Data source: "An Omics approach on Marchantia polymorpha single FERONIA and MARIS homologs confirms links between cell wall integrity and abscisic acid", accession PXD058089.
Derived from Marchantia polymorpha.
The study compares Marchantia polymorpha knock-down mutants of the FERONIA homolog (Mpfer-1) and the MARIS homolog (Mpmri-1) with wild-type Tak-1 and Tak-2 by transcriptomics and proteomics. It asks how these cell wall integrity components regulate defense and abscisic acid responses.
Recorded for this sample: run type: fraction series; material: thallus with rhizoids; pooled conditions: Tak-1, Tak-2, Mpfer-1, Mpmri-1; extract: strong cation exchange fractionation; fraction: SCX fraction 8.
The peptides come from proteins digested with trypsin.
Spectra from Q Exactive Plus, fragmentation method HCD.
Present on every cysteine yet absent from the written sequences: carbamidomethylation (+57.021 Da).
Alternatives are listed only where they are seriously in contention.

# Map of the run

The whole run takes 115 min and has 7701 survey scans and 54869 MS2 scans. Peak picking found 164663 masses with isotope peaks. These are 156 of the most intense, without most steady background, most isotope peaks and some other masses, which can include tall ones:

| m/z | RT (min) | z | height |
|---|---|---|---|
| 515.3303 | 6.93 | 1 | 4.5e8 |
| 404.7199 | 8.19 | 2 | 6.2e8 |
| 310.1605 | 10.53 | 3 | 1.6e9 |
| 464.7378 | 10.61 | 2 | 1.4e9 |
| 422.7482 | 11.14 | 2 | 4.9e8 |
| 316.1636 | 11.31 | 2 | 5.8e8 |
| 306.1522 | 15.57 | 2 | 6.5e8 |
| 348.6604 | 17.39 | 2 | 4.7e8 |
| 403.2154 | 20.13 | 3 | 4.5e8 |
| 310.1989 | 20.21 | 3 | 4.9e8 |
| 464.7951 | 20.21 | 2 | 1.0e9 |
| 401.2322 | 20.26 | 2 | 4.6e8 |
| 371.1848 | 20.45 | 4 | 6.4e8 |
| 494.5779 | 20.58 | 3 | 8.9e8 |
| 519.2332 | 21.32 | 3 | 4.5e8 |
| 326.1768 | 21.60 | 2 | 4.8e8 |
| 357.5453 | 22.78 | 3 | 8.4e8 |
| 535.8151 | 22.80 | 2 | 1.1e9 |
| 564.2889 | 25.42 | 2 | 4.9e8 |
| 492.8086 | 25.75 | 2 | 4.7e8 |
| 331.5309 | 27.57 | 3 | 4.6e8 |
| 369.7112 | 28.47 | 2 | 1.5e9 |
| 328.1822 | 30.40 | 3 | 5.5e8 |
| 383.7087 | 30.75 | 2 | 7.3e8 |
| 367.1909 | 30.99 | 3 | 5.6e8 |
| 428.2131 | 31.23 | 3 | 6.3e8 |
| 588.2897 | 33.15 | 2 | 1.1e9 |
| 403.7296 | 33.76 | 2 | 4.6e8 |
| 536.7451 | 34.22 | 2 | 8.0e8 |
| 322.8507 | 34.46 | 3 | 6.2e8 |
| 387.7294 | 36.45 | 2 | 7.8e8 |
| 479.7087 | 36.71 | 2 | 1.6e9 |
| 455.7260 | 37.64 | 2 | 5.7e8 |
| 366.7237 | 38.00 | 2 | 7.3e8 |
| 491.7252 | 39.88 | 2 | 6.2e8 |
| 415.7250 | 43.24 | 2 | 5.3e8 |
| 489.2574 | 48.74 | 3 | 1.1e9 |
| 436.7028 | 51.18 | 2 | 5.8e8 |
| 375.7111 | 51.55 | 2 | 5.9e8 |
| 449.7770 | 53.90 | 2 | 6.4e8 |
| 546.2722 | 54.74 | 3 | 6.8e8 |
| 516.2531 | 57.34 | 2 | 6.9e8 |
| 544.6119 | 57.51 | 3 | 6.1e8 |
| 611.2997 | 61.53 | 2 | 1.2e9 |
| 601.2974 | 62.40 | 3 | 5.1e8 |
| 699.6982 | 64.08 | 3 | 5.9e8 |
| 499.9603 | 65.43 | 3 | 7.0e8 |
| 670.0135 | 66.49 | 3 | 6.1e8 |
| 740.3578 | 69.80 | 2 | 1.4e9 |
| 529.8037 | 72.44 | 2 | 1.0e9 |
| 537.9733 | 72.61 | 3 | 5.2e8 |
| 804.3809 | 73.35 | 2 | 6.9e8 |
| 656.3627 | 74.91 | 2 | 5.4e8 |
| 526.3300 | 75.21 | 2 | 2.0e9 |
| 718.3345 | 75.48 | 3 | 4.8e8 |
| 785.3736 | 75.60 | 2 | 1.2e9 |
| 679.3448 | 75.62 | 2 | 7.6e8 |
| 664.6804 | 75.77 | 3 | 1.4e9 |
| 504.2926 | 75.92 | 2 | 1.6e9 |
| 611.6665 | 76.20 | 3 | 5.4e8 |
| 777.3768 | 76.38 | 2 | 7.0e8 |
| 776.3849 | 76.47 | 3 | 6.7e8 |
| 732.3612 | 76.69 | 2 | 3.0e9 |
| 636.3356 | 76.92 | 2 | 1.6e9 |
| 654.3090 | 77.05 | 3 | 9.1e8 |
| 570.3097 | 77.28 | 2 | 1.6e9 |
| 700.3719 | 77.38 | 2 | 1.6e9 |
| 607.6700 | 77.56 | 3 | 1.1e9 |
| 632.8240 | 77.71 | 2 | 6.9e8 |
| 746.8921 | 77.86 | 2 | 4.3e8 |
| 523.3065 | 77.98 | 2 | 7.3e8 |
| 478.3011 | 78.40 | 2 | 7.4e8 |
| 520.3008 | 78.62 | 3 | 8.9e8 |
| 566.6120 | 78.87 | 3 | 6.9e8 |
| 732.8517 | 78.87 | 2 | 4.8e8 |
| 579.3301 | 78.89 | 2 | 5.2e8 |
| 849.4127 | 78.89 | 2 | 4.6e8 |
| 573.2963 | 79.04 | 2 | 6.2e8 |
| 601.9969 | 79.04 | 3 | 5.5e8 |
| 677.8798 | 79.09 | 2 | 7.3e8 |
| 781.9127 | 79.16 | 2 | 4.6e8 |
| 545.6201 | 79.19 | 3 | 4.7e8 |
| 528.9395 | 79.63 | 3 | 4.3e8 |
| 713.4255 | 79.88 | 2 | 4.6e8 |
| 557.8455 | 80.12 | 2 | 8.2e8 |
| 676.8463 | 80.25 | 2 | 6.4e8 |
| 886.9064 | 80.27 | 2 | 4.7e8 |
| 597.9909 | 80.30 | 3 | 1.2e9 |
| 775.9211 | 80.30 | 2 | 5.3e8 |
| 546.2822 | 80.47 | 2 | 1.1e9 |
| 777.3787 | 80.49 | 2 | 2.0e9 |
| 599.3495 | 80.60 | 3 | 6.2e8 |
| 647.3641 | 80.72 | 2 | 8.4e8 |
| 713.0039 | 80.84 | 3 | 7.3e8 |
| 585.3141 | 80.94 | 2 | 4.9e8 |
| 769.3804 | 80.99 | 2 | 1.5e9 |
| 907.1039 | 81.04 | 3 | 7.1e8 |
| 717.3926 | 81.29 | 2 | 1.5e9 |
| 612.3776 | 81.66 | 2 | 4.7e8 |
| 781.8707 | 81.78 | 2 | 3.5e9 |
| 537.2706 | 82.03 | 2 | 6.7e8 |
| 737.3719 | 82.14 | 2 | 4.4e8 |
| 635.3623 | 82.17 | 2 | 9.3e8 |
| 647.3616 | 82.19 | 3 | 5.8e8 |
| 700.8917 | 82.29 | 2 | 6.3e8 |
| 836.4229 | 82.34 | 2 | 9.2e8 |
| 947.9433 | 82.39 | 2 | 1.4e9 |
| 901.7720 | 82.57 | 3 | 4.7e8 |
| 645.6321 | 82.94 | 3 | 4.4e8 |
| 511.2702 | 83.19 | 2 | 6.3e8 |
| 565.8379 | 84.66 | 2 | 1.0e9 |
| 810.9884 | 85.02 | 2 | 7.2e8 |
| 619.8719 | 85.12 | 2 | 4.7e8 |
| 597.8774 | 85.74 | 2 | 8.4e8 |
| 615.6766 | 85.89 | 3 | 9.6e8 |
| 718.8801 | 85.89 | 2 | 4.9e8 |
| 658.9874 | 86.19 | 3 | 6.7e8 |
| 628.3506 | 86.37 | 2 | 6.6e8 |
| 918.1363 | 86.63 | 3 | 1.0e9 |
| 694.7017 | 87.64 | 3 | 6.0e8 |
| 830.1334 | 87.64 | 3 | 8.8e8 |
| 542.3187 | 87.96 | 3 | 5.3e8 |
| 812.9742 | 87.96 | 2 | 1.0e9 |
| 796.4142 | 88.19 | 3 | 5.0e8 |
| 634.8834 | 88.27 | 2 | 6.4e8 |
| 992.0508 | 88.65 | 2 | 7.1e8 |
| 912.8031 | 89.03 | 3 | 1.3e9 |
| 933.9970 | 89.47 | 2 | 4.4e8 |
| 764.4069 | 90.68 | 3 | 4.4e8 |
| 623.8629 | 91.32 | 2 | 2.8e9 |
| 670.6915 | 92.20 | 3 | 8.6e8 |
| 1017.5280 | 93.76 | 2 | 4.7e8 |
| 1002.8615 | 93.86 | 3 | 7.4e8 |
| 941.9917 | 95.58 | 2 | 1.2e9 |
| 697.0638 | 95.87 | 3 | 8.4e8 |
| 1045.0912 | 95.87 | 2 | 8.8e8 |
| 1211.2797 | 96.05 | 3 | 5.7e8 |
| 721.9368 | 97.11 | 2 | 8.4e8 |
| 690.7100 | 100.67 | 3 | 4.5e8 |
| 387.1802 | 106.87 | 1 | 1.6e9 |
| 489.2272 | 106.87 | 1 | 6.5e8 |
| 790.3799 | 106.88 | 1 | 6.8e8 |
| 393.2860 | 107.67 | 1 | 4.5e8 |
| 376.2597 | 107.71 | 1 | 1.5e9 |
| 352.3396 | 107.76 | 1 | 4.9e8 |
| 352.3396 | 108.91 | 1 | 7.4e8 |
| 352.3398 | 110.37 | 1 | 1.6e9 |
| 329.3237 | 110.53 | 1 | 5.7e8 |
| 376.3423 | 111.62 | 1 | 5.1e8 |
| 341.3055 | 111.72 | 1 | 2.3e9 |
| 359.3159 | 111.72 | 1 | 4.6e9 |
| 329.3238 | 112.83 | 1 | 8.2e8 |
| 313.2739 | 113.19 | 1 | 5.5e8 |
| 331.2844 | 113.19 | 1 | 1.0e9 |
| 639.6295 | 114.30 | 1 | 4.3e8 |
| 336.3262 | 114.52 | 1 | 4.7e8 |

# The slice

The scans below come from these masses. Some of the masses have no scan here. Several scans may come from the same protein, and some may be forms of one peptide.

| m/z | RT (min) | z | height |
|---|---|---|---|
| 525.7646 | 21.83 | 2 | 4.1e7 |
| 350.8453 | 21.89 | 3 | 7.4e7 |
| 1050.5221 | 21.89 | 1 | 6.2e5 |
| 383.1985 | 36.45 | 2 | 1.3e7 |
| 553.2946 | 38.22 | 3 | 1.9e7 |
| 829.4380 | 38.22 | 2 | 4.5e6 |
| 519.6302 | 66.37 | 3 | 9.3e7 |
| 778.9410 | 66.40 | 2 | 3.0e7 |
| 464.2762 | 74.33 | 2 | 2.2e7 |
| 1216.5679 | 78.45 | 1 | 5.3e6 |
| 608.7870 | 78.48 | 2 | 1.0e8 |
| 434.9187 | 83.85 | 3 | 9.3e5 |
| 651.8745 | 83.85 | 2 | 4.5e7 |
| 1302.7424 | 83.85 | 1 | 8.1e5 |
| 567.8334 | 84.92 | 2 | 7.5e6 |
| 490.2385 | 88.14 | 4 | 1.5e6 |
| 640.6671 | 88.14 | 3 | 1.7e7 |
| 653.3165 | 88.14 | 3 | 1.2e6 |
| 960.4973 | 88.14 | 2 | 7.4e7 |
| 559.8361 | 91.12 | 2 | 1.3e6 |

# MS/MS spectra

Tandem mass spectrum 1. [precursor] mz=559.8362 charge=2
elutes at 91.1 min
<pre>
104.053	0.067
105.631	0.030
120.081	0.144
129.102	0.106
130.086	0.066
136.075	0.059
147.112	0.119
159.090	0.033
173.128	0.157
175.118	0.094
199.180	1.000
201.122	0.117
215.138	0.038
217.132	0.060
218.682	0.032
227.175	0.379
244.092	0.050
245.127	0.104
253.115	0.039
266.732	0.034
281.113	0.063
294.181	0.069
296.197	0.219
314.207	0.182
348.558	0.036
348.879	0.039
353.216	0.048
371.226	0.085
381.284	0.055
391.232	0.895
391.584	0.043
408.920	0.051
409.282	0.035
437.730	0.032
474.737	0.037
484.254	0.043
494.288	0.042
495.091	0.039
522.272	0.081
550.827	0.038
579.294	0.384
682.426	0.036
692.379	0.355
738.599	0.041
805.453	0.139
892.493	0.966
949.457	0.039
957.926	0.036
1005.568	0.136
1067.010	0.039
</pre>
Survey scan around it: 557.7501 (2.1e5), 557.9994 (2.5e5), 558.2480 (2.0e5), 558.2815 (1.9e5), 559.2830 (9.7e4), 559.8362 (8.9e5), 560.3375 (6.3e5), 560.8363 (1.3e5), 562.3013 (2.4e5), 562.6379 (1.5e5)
ID: LLSLLGMPFK
Posterior probability: 99%
Source protein: Large ribosomal subunit protein uL5c (AXG93_3256s1100, A0A176VLP2)
Annotated peaks: 199.180: a2, 892.493: y8, 391.232: y3, 579.294: y5, 227.175: b2, 692.379: y6, 296.197: b3-H2O, 314.207: b3, 173.128: internal LS-CO, 120.081: F immonium, 805.453: y7, 1005.568: y9, 147.112: y1, 201.122: internal LS, 129.102: y1-H2O, 245.127: internal PF, 371.226: internal SLLG, 522.272: y4, 294.181: y2, 104.053: M immonium, 130.086: y1-NH3, 217.132: internal PF-CO, 494.288: y9-H2O++, 550.827: parent-H2O++, 409.282: b4-H2O

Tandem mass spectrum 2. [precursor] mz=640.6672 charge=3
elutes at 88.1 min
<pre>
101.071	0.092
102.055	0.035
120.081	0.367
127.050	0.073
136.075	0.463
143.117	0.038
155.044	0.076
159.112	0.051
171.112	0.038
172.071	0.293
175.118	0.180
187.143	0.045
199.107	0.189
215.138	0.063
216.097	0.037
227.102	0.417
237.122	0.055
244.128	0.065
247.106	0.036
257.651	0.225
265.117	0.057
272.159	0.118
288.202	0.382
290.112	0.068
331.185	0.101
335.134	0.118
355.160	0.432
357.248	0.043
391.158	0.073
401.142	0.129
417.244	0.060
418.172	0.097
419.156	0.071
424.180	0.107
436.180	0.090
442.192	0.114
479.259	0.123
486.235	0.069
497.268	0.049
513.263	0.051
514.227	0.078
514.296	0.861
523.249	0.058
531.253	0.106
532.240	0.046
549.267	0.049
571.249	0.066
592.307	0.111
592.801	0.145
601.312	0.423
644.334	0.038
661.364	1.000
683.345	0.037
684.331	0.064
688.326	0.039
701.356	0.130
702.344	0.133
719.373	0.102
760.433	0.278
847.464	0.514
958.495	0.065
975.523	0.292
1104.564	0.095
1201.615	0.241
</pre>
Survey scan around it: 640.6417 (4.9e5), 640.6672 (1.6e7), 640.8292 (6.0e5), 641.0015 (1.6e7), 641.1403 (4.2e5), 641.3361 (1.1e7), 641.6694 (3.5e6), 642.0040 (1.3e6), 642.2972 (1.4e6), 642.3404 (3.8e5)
ID: GNYTLGLPEQSVFPEIR
Posterior probability: 99%
Source protein: Large ribosomal subunit protein uL5c (AXG93_3256s1100, A0A176VLP2)
Annotated peaks: 661.364: y5, 514.296: y4, 847.464: y7, 136.075: Y immonium, 355.160: internal PEQ, 601.312: y10++, 227.102: internal PE, 288.202: y2, 120.081: F immonium, 172.071: b2, 975.523: y8, 760.433: y6, 1201.615: y10, 257.651: y4++, 199.107: internal PE-CO, 175.118: y1, 592.801: y10-NH3++, 702.344: b7-NH3, 701.356: b7-H2O, 479.259: y8-H2O++, 272.159: internal TLG, 335.134: b3, 442.192: internal PEQS, 592.307: y10-H2O++, 531.253: b5-H2O, 719.373: b7, 331.185: y5++, 418.172: b4-H2O, 1104.564: y9, 101.071: Q immonium, 436.180: b4, 155.044: b2-NH3, 419.156: b4-NH3, 958.495: y8-NH3, 215.138: internal TL, 417.244: y3, 265.117: internal YT, 237.122: internal YT-CO, 549.267: b5, 497.268: y4-NH3, 532.240: b5-NH3, 187.143: internal TL-CO, 688.326: internal PEQSVF, 143.117: internal LG-CO, 644.334: y5-NH3, 171.112: internal LG, 216.097: internal QS, 247.106: internal YT-H2O, 102.055: E immonium

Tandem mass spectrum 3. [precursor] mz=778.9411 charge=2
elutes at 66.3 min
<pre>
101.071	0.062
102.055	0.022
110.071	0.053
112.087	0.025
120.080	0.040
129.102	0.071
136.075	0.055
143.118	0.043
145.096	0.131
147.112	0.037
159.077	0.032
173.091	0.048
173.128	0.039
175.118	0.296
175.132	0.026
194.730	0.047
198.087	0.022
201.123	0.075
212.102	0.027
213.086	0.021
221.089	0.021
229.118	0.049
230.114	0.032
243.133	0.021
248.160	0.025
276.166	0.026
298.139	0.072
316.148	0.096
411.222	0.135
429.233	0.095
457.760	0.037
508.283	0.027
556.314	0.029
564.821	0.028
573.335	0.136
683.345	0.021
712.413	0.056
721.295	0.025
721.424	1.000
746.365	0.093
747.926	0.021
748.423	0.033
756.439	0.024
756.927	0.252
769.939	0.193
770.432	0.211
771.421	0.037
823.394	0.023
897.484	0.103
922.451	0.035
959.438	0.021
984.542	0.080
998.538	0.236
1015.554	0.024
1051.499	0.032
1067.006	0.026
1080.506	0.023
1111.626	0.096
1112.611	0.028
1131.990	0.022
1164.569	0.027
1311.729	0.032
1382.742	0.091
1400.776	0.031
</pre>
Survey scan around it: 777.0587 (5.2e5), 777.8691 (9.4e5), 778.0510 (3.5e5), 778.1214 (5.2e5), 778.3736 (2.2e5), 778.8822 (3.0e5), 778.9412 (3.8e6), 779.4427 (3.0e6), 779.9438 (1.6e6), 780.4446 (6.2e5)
ID: DLSLITGQRPVTTR
Posterior probability: 99%
Source protein: Large ribosomal subunit protein uL5c (AXG93_3256s1100, A0A176VLP2)
Annotated peaks: 721.424: y13++, 175.118: y1, 998.538: y9-NH3, 770.432: parent-NH3++, 769.939: parent-H2O++, 573.335: y5, 411.222: b4-H2O, 897.484: y8-NH3, 1111.626: y10-NH3, 316.148: b3, 429.233: b4, 984.542: b9, 201.123: a2, 298.139: b3-H2O, 101.071: Q immonium, 712.413: y6-NH3, 229.118: b2, 457.760: y8++, 159.077: internal TG, 1311.729: y12-NH3, 564.821: y10++, 508.283: y9++, 276.166: y2, 112.087: R-NH3 immonium, 1015.554: y9

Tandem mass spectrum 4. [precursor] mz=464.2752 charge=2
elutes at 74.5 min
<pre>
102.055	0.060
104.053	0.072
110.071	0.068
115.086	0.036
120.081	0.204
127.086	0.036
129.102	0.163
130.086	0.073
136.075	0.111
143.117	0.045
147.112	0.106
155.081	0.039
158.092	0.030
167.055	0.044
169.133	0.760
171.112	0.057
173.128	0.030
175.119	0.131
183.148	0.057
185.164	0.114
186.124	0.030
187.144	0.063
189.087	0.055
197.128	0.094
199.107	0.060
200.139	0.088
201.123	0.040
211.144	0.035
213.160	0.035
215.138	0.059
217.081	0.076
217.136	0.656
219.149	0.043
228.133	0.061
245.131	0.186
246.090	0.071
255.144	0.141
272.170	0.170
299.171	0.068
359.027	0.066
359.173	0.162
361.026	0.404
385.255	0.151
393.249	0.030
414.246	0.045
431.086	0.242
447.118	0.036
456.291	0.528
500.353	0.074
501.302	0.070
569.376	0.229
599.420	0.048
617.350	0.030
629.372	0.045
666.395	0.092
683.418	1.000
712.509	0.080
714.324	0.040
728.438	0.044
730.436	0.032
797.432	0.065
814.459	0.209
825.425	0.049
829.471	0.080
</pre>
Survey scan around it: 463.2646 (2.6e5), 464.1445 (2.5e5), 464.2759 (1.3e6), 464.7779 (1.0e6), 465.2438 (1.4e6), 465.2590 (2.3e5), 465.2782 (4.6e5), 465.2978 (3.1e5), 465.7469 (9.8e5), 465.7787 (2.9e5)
ID: LMNLALPR
Posterior probability: 99%
Source protein: Large ribosomal subunit protein uL5c (AXG93_3256s1100, A0A176VLP2)
Annotated peaks: 683.418: y6, 217.136: a2, 456.291: y4, 569.376: y5, 814.459: y7, 245.131: b2, 272.170: y2, 359.173: b3, 385.255: y3, 255.144: y2-NH3, 175.119: y1, 666.395: y6-NH3, 200.139: internal NL-CO, 104.053: M immonium, 246.090: internal MN, 299.171: internal NLA, 797.432: y7-NH3, 228.133: internal NL, 183.148: internal LP-CO, 211.144: internal LP, 158.092: y1-NH3

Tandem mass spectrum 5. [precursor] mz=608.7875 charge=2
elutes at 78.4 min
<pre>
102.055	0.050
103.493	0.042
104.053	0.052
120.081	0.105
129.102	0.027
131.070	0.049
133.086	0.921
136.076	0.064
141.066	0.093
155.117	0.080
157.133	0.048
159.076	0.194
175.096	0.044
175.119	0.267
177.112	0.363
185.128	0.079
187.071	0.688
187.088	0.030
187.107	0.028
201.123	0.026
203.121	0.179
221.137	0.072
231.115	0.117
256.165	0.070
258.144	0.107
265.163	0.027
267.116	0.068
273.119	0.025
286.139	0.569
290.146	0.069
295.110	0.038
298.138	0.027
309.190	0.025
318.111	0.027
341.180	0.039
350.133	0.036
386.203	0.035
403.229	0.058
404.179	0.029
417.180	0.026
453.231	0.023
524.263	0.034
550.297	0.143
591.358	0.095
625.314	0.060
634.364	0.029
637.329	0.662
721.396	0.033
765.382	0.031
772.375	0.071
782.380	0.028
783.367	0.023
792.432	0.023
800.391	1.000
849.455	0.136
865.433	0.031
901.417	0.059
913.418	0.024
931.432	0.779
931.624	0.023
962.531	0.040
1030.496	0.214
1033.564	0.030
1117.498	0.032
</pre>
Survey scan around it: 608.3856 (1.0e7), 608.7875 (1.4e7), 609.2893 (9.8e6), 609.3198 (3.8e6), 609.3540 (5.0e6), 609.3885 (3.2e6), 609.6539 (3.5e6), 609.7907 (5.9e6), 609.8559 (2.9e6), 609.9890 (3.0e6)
ID: GEVMYSFLDR
Posterior probability: 99%
Source protein: Large ribosomal subunit protein uL5c (AXG93_3256s1100, A0A176VLP2)
Annotated peaks: 800.391: y6, 931.432: y7, 187.071: b2, 637.329: y5, 286.139: b3, 175.119: y1, 1030.496: y8, 159.076: a2, 203.121: internal VM-CO, 550.297: y4, 231.115: internal VM, 258.144: a3, 120.081: F immonium, 290.146: y2, 267.116: internal MY-CO, 136.076: Y immonium, 403.229: y3, 104.053: M immonium, 102.055: E immonium, 295.110: internal MY, 386.203: y3-NH3, 782.380: y6-H2O, 417.180: b4, 273.119: y2-NH3, 913.418: y7-H2O, 783.367: y6-NH3

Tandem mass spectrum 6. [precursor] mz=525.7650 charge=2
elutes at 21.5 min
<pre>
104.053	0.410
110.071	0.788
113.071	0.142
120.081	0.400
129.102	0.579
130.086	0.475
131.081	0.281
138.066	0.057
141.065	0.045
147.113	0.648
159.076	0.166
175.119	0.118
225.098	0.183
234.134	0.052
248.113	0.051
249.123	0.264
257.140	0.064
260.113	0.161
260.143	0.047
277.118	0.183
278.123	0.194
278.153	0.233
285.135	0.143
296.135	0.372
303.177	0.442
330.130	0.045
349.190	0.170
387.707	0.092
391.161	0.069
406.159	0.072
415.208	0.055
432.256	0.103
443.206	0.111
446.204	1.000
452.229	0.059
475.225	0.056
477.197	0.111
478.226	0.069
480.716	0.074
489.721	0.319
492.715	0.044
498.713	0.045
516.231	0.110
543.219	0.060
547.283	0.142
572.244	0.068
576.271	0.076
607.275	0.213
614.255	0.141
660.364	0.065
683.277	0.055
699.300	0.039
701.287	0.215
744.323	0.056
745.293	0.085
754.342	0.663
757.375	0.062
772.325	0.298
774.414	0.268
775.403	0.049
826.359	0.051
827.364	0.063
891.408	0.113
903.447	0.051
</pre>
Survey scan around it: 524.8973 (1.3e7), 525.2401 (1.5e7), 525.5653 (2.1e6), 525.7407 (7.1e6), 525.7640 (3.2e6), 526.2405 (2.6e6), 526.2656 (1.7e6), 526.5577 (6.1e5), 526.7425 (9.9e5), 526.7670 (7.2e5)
ID: FENIDKER
Posterior probability: 99%
Source protein: Large ribosomal subunit protein uL5c (AXG93_3256s1100, A0A176VLP2)
Annotated peaks: 120.081: F immonium, 774.414: y6, 249.123: a2, 277.118: b2, 547.283: y4, 175.119: y1, 432.256: y3, 387.707: y6++, 391.161: b3, 660.364: y5, 757.375: y6-NH3, 452.229: y7++, 903.447: y7
Probable co-eluting peptide: ASHFEEAMK [z=2] - 147.113: y1, 159.076: b2, 278.153: y2, 296.135: b3, 349.190: y3, 443.206: b4, 572.244: b5, 607.275: y5, 701.287: b6, 754.342: y6, 772.325: b7, 891.408: y7

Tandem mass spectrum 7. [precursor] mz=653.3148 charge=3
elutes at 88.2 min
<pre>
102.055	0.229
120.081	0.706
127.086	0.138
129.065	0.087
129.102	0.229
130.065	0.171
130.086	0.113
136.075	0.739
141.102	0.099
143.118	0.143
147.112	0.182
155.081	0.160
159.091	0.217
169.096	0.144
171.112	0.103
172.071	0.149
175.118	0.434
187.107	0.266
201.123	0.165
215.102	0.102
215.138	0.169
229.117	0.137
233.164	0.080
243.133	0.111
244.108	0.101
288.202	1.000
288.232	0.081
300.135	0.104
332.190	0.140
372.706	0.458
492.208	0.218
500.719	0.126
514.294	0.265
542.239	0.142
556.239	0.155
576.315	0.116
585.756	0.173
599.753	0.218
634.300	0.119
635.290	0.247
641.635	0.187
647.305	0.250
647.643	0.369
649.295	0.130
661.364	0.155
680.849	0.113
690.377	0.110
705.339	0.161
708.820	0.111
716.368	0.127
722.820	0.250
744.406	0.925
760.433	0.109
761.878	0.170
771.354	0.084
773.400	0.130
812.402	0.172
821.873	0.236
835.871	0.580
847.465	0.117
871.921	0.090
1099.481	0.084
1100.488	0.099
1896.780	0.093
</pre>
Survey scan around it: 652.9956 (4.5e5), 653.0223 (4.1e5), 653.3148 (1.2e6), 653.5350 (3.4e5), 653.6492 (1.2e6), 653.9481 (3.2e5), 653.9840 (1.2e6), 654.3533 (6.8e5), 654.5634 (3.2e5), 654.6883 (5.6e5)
Relative to scan 2, this peptide measures about 37.94 Da heavier. The peaks in common include that scan's b2, y1, y2, y4, y5, y6 and y7.
ID: GNYTLGLPEQSVFPEIR plus a calcium ion in place of two protons (+37.947 Da), site not determined
Posterior probability: 90%
Source protein: Large ribosomal subunit protein uL5c (AXG93_3256s1100, A0A176VLP2)
Annotated peaks: 288.202: y2, 136.075: Y immonium, 120.081: F immonium, 175.118: y1, 647.643: parent-NH3+++, 514.294: y4, 647.305: parent-H2O+++, 102.055: E immonium, 812.402: y14++, 761.878: y13++, 705.339: y12++, 661.364: y5, 172.071: b2, 847.465: y7, 760.433: y6

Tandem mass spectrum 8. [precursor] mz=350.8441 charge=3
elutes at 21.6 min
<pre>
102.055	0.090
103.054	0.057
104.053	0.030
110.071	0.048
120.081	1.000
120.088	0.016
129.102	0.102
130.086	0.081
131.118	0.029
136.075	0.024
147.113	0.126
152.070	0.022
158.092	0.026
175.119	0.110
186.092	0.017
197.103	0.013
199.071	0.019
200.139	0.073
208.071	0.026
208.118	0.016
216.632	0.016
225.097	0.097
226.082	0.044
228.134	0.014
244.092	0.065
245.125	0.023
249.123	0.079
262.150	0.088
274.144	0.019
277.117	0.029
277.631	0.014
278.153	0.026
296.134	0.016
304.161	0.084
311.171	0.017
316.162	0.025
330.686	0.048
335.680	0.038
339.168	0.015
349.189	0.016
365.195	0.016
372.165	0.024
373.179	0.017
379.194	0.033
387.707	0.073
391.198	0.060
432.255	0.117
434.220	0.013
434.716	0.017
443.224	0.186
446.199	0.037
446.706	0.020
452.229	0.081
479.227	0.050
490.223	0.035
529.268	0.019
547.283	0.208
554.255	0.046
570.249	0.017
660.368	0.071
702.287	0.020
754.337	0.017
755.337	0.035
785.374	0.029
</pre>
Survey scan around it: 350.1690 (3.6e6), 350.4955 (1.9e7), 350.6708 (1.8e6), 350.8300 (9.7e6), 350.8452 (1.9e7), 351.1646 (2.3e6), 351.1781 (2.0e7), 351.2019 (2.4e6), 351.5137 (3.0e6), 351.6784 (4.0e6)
The same neutral mass as scan 6, at another charge and at about the same time. The peaks in common include scan 6's b2, y1, y3, y4, y5, y6++ and y7++.
ID: FENIDKER
Posterior probability: 99%
Source protein: Large ribosomal subunit protein uL5c (AXG93_3256s1100, A0A176VLP2)
Annotated peaks: 120.081: F immonium, 547.283: y4, 443.224: y7-H2O++, 432.255: y3, 175.119: y1, 102.055: E immonium, 304.161: y2, 452.229: y7++, 249.123: a2, 387.707: y6++, 200.139: internal NI-CO, 660.368: y5, 244.092: internal EN, 330.686: y5++, 226.082: internal EN-H2O, 379.194: y6-NH3++, 277.117: b2, 158.092: y1-NH3, 274.144: y4++, 529.268: y4-H2O, 208.118: y3-NH3++, 216.632: y3++, 228.134: internal NI

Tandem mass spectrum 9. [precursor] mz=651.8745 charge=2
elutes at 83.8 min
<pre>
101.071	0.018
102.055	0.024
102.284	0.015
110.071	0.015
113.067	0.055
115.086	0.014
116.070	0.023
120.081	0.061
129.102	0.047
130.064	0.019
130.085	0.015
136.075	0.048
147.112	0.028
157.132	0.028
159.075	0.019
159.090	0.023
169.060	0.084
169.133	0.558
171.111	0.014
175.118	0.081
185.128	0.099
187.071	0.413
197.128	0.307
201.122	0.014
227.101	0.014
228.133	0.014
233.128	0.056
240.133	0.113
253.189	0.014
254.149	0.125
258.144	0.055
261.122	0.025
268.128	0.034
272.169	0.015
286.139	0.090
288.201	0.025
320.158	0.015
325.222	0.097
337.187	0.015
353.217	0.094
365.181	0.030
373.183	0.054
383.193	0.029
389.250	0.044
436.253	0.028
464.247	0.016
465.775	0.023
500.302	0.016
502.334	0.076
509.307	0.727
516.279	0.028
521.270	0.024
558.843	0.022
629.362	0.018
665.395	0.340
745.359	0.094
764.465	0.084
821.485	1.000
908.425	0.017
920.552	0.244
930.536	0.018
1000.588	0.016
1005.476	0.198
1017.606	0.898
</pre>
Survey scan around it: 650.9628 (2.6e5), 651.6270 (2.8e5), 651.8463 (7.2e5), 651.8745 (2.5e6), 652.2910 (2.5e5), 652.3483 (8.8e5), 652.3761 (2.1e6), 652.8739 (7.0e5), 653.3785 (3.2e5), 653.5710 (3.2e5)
ID: EGVPVGVYLTLR
Posterior probability: 99%
Source protein: Large ribosomal subunit protein uL5c (AXG93_3256s1100, A0A176VLP2)
Annotated peaks: 821.485: y7, 1017.606: y9, 509.307: y9++, 169.133: internal VP-CO, 187.071: b2, 665.395: y5, 197.128: internal VP, 920.552: y8, 254.149: internal GVP, 353.217: internal GVPV, 286.139: b3, 764.465: y6, 169.060: b2-H2O, 175.118: y1, 502.334: y4, 258.144: a3, 136.075: Y immonium, 389.250: y3, 268.128: b3-H2O, 365.181: b4-H2O, 383.193: b4, 516.279: internal PVGVY, 288.201: y2, 102.055: a1, 521.270: b6-H2O, 558.843: y10++, 159.075: a2, 629.362: internal PVGVYL, 500.302: y9-H2O++, 1000.588: y9-NH3, 464.247: b5-H2O, 320.158: internal GVY

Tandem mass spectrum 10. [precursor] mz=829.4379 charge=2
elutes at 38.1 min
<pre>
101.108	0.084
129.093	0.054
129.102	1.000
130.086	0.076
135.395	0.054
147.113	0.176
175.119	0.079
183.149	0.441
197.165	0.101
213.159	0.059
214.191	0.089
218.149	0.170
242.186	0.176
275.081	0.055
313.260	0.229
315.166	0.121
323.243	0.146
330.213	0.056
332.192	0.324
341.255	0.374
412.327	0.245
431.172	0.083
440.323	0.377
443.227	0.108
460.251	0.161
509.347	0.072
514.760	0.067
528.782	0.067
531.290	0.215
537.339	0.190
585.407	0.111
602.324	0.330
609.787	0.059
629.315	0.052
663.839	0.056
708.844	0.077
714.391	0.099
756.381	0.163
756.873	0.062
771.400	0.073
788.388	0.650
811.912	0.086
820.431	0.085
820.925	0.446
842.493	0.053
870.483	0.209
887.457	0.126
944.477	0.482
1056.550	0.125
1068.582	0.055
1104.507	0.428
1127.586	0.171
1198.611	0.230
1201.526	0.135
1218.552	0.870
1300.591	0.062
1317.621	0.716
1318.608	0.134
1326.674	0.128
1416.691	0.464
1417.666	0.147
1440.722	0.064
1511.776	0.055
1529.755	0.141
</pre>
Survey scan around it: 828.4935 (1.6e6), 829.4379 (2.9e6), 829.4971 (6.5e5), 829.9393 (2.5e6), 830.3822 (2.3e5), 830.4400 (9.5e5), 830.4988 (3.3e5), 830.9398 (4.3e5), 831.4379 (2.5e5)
ID: KIVVNCGVGEAAQNAK
Posterior probability: 99%
Source protein: Large ribosomal subunit protein uL5c (AXG93_3256s1100, A0A176VLP2)
Annotated peaks: 129.102: y1-H2O, 1218.552: y12, 1317.621: y13, 788.388: y8, 944.477: y10, 1416.691: y14, 820.925: parent-NH3++, 1104.507: y11, 440.323: b4, 341.255: b3, 602.324: y6, 332.192: y3, 412.327: a4, 1198.611: b12, 313.260: a3, 531.290: y5, 870.483: b8, 537.339: b5-NH3, 147.113: y1, 242.186: b2, 1127.586: b11, 218.149: y2, 756.381: b15++, 460.251: y4, 323.243: b3-H2O, 1201.526: y12-NH3, 1326.674: b13, 887.457: y9, 1056.550: b10, 315.166: y3-NH3, 443.227: y4-NH3, 714.391: b6, 214.191: a2, 820.431: parent-H2O++, 101.108: a1, 431.172: internal VNCG, 708.844: y14++, 130.086: y1-NH3, 528.782: b10++, 1440.722: b14, 1300.591: y13-NH3, 756.873: y15-NH3++, 213.159: internal IV, 663.839: b13++, 275.081: internal NC, 842.493: a8

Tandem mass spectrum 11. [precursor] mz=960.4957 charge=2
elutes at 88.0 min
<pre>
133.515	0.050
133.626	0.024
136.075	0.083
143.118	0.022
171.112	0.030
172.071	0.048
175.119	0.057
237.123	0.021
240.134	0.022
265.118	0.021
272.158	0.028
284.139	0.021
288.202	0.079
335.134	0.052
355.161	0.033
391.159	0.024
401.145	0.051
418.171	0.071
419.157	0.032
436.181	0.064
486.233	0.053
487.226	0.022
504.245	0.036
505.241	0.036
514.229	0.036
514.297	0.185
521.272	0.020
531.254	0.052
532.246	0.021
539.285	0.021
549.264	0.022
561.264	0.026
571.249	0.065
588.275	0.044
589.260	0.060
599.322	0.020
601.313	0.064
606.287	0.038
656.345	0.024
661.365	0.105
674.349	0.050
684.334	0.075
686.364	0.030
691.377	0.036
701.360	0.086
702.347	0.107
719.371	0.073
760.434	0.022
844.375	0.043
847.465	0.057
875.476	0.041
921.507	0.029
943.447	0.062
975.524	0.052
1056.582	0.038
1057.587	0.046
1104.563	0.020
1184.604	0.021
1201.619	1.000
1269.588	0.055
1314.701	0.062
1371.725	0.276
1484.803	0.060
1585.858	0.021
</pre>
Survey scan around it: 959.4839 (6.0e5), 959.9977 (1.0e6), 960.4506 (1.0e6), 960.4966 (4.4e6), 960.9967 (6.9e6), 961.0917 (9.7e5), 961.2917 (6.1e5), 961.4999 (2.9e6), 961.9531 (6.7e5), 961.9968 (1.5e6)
Same neutral mass as scan 2, at another charge and at about the same time. The peaks in common include that scan's y4, y5, y6, y7, y8, y9, y10 and y10++.
ID: GNYTLGLPEQSVFPEIR
Posterior probability: 99%
Source protein: Large ribosomal subunit protein uL5c (AXG93_3256s1100, A0A176VLP2)
Annotated peaks: 1201.619: y10, 1371.725: y12, 514.297: y4, 702.347: b7-NH3, 661.365: y5, 701.360: b7-H2O, 136.075: Y immonium, 288.202: y2, 719.371: b7, 418.171: b4-H2O, 601.313: y10++, 436.181: b4, 1314.701: y11, 1484.803: y13, 589.260: b6-NH3, 175.119: y1, 847.465: y7, 335.134: b3, 531.254: b5-H2O, 975.524: y8, 172.071: b2, 588.275: b6-H2O, 606.287: b6, 691.377: a7, 355.161: internal PEQ, 419.157: b4-NH3, 686.364: y12++, 171.112: internal LG, 272.158: internal TLG, 143.118: internal LG-CO, 760.434: y6, 549.264: b5, 237.123: internal YT-CO, 265.118: internal YT, 1585.858: y14, 521.272: a5, 1104.563: y9

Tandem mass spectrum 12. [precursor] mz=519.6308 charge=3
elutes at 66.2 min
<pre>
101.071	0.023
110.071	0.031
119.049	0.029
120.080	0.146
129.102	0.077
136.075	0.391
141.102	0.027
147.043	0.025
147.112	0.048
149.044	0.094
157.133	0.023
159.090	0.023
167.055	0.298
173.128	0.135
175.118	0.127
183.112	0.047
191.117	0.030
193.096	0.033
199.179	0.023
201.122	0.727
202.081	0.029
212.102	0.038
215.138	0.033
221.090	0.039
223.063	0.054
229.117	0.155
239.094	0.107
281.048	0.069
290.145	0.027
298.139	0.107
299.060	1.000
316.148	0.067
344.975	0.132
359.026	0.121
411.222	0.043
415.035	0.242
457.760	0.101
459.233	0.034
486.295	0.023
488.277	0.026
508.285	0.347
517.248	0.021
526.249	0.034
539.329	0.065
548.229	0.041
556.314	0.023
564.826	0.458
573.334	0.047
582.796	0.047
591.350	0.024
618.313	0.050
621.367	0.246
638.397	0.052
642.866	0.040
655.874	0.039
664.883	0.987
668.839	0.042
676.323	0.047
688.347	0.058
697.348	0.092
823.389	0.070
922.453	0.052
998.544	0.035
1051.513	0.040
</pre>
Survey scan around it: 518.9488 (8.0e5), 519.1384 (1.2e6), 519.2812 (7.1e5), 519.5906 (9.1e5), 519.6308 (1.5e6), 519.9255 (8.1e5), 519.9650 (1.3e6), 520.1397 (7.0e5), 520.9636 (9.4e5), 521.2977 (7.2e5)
The same neutral mass as scan 3, in a different charge state and at about the same time. The peaks in common include scan 3's b2, b3, y1, y5, y8++, y9++ and y10++.
ID: DLSLITGQRPVTTR
Posterior probability: 99%
Source protein: Large ribosomal subunit protein uL5c (AXG93_3256s1100, A0A176VLP2)
Annotated peaks: 664.883: y12++, 201.122: a2, 564.826: y10++, 508.285: y9++, 621.367: y11++, 229.117: b2, 175.118: y1, 298.139: b3-H2O, 457.760: y8++, 316.148: b3, 573.334: y5, 411.222: b4-H2O, 655.874: y12-H2O++, 215.138: internal IT, 101.071: Q immonium

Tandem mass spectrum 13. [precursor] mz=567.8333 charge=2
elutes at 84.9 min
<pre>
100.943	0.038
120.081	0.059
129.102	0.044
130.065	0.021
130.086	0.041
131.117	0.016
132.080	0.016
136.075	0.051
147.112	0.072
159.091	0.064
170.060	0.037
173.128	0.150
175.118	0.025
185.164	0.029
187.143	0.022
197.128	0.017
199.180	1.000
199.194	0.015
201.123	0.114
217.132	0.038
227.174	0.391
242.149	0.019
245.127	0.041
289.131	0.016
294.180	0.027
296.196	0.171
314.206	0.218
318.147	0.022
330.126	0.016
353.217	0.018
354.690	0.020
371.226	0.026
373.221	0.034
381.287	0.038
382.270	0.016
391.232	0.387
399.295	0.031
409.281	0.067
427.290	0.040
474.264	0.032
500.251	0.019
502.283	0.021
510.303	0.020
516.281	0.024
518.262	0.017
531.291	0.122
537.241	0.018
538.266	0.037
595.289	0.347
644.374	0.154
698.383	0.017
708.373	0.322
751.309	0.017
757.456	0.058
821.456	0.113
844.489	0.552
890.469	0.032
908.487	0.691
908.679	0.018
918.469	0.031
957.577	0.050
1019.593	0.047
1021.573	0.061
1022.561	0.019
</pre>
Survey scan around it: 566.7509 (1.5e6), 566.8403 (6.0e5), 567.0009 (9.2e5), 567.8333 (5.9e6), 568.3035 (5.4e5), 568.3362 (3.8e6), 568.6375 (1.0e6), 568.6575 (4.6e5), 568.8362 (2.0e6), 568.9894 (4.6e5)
Relative to scan 1, this peptide measures about 15.99 Da heavier. Shared peaks include scan 1's b2, b3, y1, y2 and y3. Moved by the same mass: that scan's y4 to 538.266, y5 to 595.289, y6 to 708.373, y7 to 821.456, y8 to 908.487.
ID: LLSLLGM(+15.99)PFK
Posterior probability: 99%
Source protein: Large ribosomal subunit protein uL5c (AXG93_3256s1100, A0A176VLP2)
Annotated peaks: 199.180: a2, 908.487: y8, 844.489: y8-CH4SO, 227.174: b2, 391.232: y3, 595.289: y5, 708.373: y6, 314.206: b3, 296.196: b3-H2O, 644.374: y6-CH4SO, 173.128: internal LS-CO, 531.291: y5-CH4SO, 201.123: internal LS, 821.456: y7, 147.112: y1, 409.281: b4-H2O, 1021.573: y9, 120.081: F immonium, 757.456: y7-CH4SO, 957.577: y9-CH4SO, 129.102: y1-H2O, 130.086: y1-NH3, 245.127: internal PF, 427.290: b4, 217.132: internal PF-CO, 538.266: y4, 373.221: y3-H2O, 890.469: y8-H2O, 399.295: a4, 294.180: y2, 371.226: internal SLLG, 318.147: internal LGM(+15.99), 502.283: y9-H2O++, 354.690: y6++

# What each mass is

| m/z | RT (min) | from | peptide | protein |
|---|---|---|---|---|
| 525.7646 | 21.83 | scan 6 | FENIDKER | Large ribosomal subunit protein uL5c (A0A176VLP2) |
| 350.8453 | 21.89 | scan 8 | FENIDKER | Large ribosomal subunit protein uL5c (A0A176VLP2) |
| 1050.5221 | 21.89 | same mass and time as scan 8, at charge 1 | FENIDKER | Large ribosomal subunit protein uL5c (A0A176VLP2) |
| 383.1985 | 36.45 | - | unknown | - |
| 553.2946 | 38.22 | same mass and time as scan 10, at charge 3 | KIVVNCGVGEAAQNAK | Large ribosomal subunit protein uL5c (A0A176VLP2) |
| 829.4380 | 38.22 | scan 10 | KIVVNCGVGEAAQNAK | Large ribosomal subunit protein uL5c (A0A176VLP2) |
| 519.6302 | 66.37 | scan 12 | DLSLITGQRPVTTR | Large ribosomal subunit protein uL5c (A0A176VLP2) |
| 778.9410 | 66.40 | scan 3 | DLSLITGQRPVTTR | Large ribosomal subunit protein uL5c (A0A176VLP2) |
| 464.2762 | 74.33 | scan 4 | LMNLALPR | Large ribosomal subunit protein uL5c (A0A176VLP2) |
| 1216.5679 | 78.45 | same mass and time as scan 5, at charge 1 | GEVMYSFLDR | Large ribosomal subunit protein uL5c (A0A176VLP2) |
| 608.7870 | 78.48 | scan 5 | GEVMYSFLDR | Large ribosomal subunit protein uL5c (A0A176VLP2) |
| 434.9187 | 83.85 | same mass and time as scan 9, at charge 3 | EGVPVGVYLTLR | Large ribosomal subunit protein uL5c (A0A176VLP2) |
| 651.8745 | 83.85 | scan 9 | EGVPVGVYLTLR | Large ribosomal subunit protein uL5c (A0A176VLP2) |
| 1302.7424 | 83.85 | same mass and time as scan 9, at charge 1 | EGVPVGVYLTLR | Large ribosomal subunit protein uL5c (A0A176VLP2) |
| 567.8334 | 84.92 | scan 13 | LLSLLGM(+15.99)PFK | Large ribosomal subunit protein uL5c (A0A176VLP2) |
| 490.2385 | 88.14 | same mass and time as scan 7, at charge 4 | GNYTLGLPEQSVFPEIR with a calcium ion in place of two protons (+37.947 Da); the site is not settled | Large ribosomal subunit protein uL5c (A0A176VLP2) |
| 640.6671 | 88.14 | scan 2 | GNYTLGLPEQSVFPEIR | Large ribosomal subunit protein uL5c (A0A176VLP2) |
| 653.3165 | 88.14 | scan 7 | GNYTLGLPEQSVFPEIR, carrying a calcium ion in place of two protons (+37.947 Da) at an undetermined site | Large ribosomal subunit protein uL5c (A0A176VLP2) |
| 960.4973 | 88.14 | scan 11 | GNYTLGLPEQSVFPEIR | Large ribosomal subunit protein uL5c (A0A176VLP2) |
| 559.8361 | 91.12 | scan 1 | LLSLLGMPFK | Large ribosomal subunit protein uL5c (A0A176VLP2) |

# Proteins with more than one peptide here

- Scans 1, 2, 3, 4, 5, 6, 7, 8, 9, 10, 11, 12 and 13: 8 peptides of Large ribosomal subunit protein uL5c (AXG93_3256s1100, A0A176VLP2). These scans cover residues 117-132, 140-153, 165-194, 210-234 and 253-262 of its 287 residues.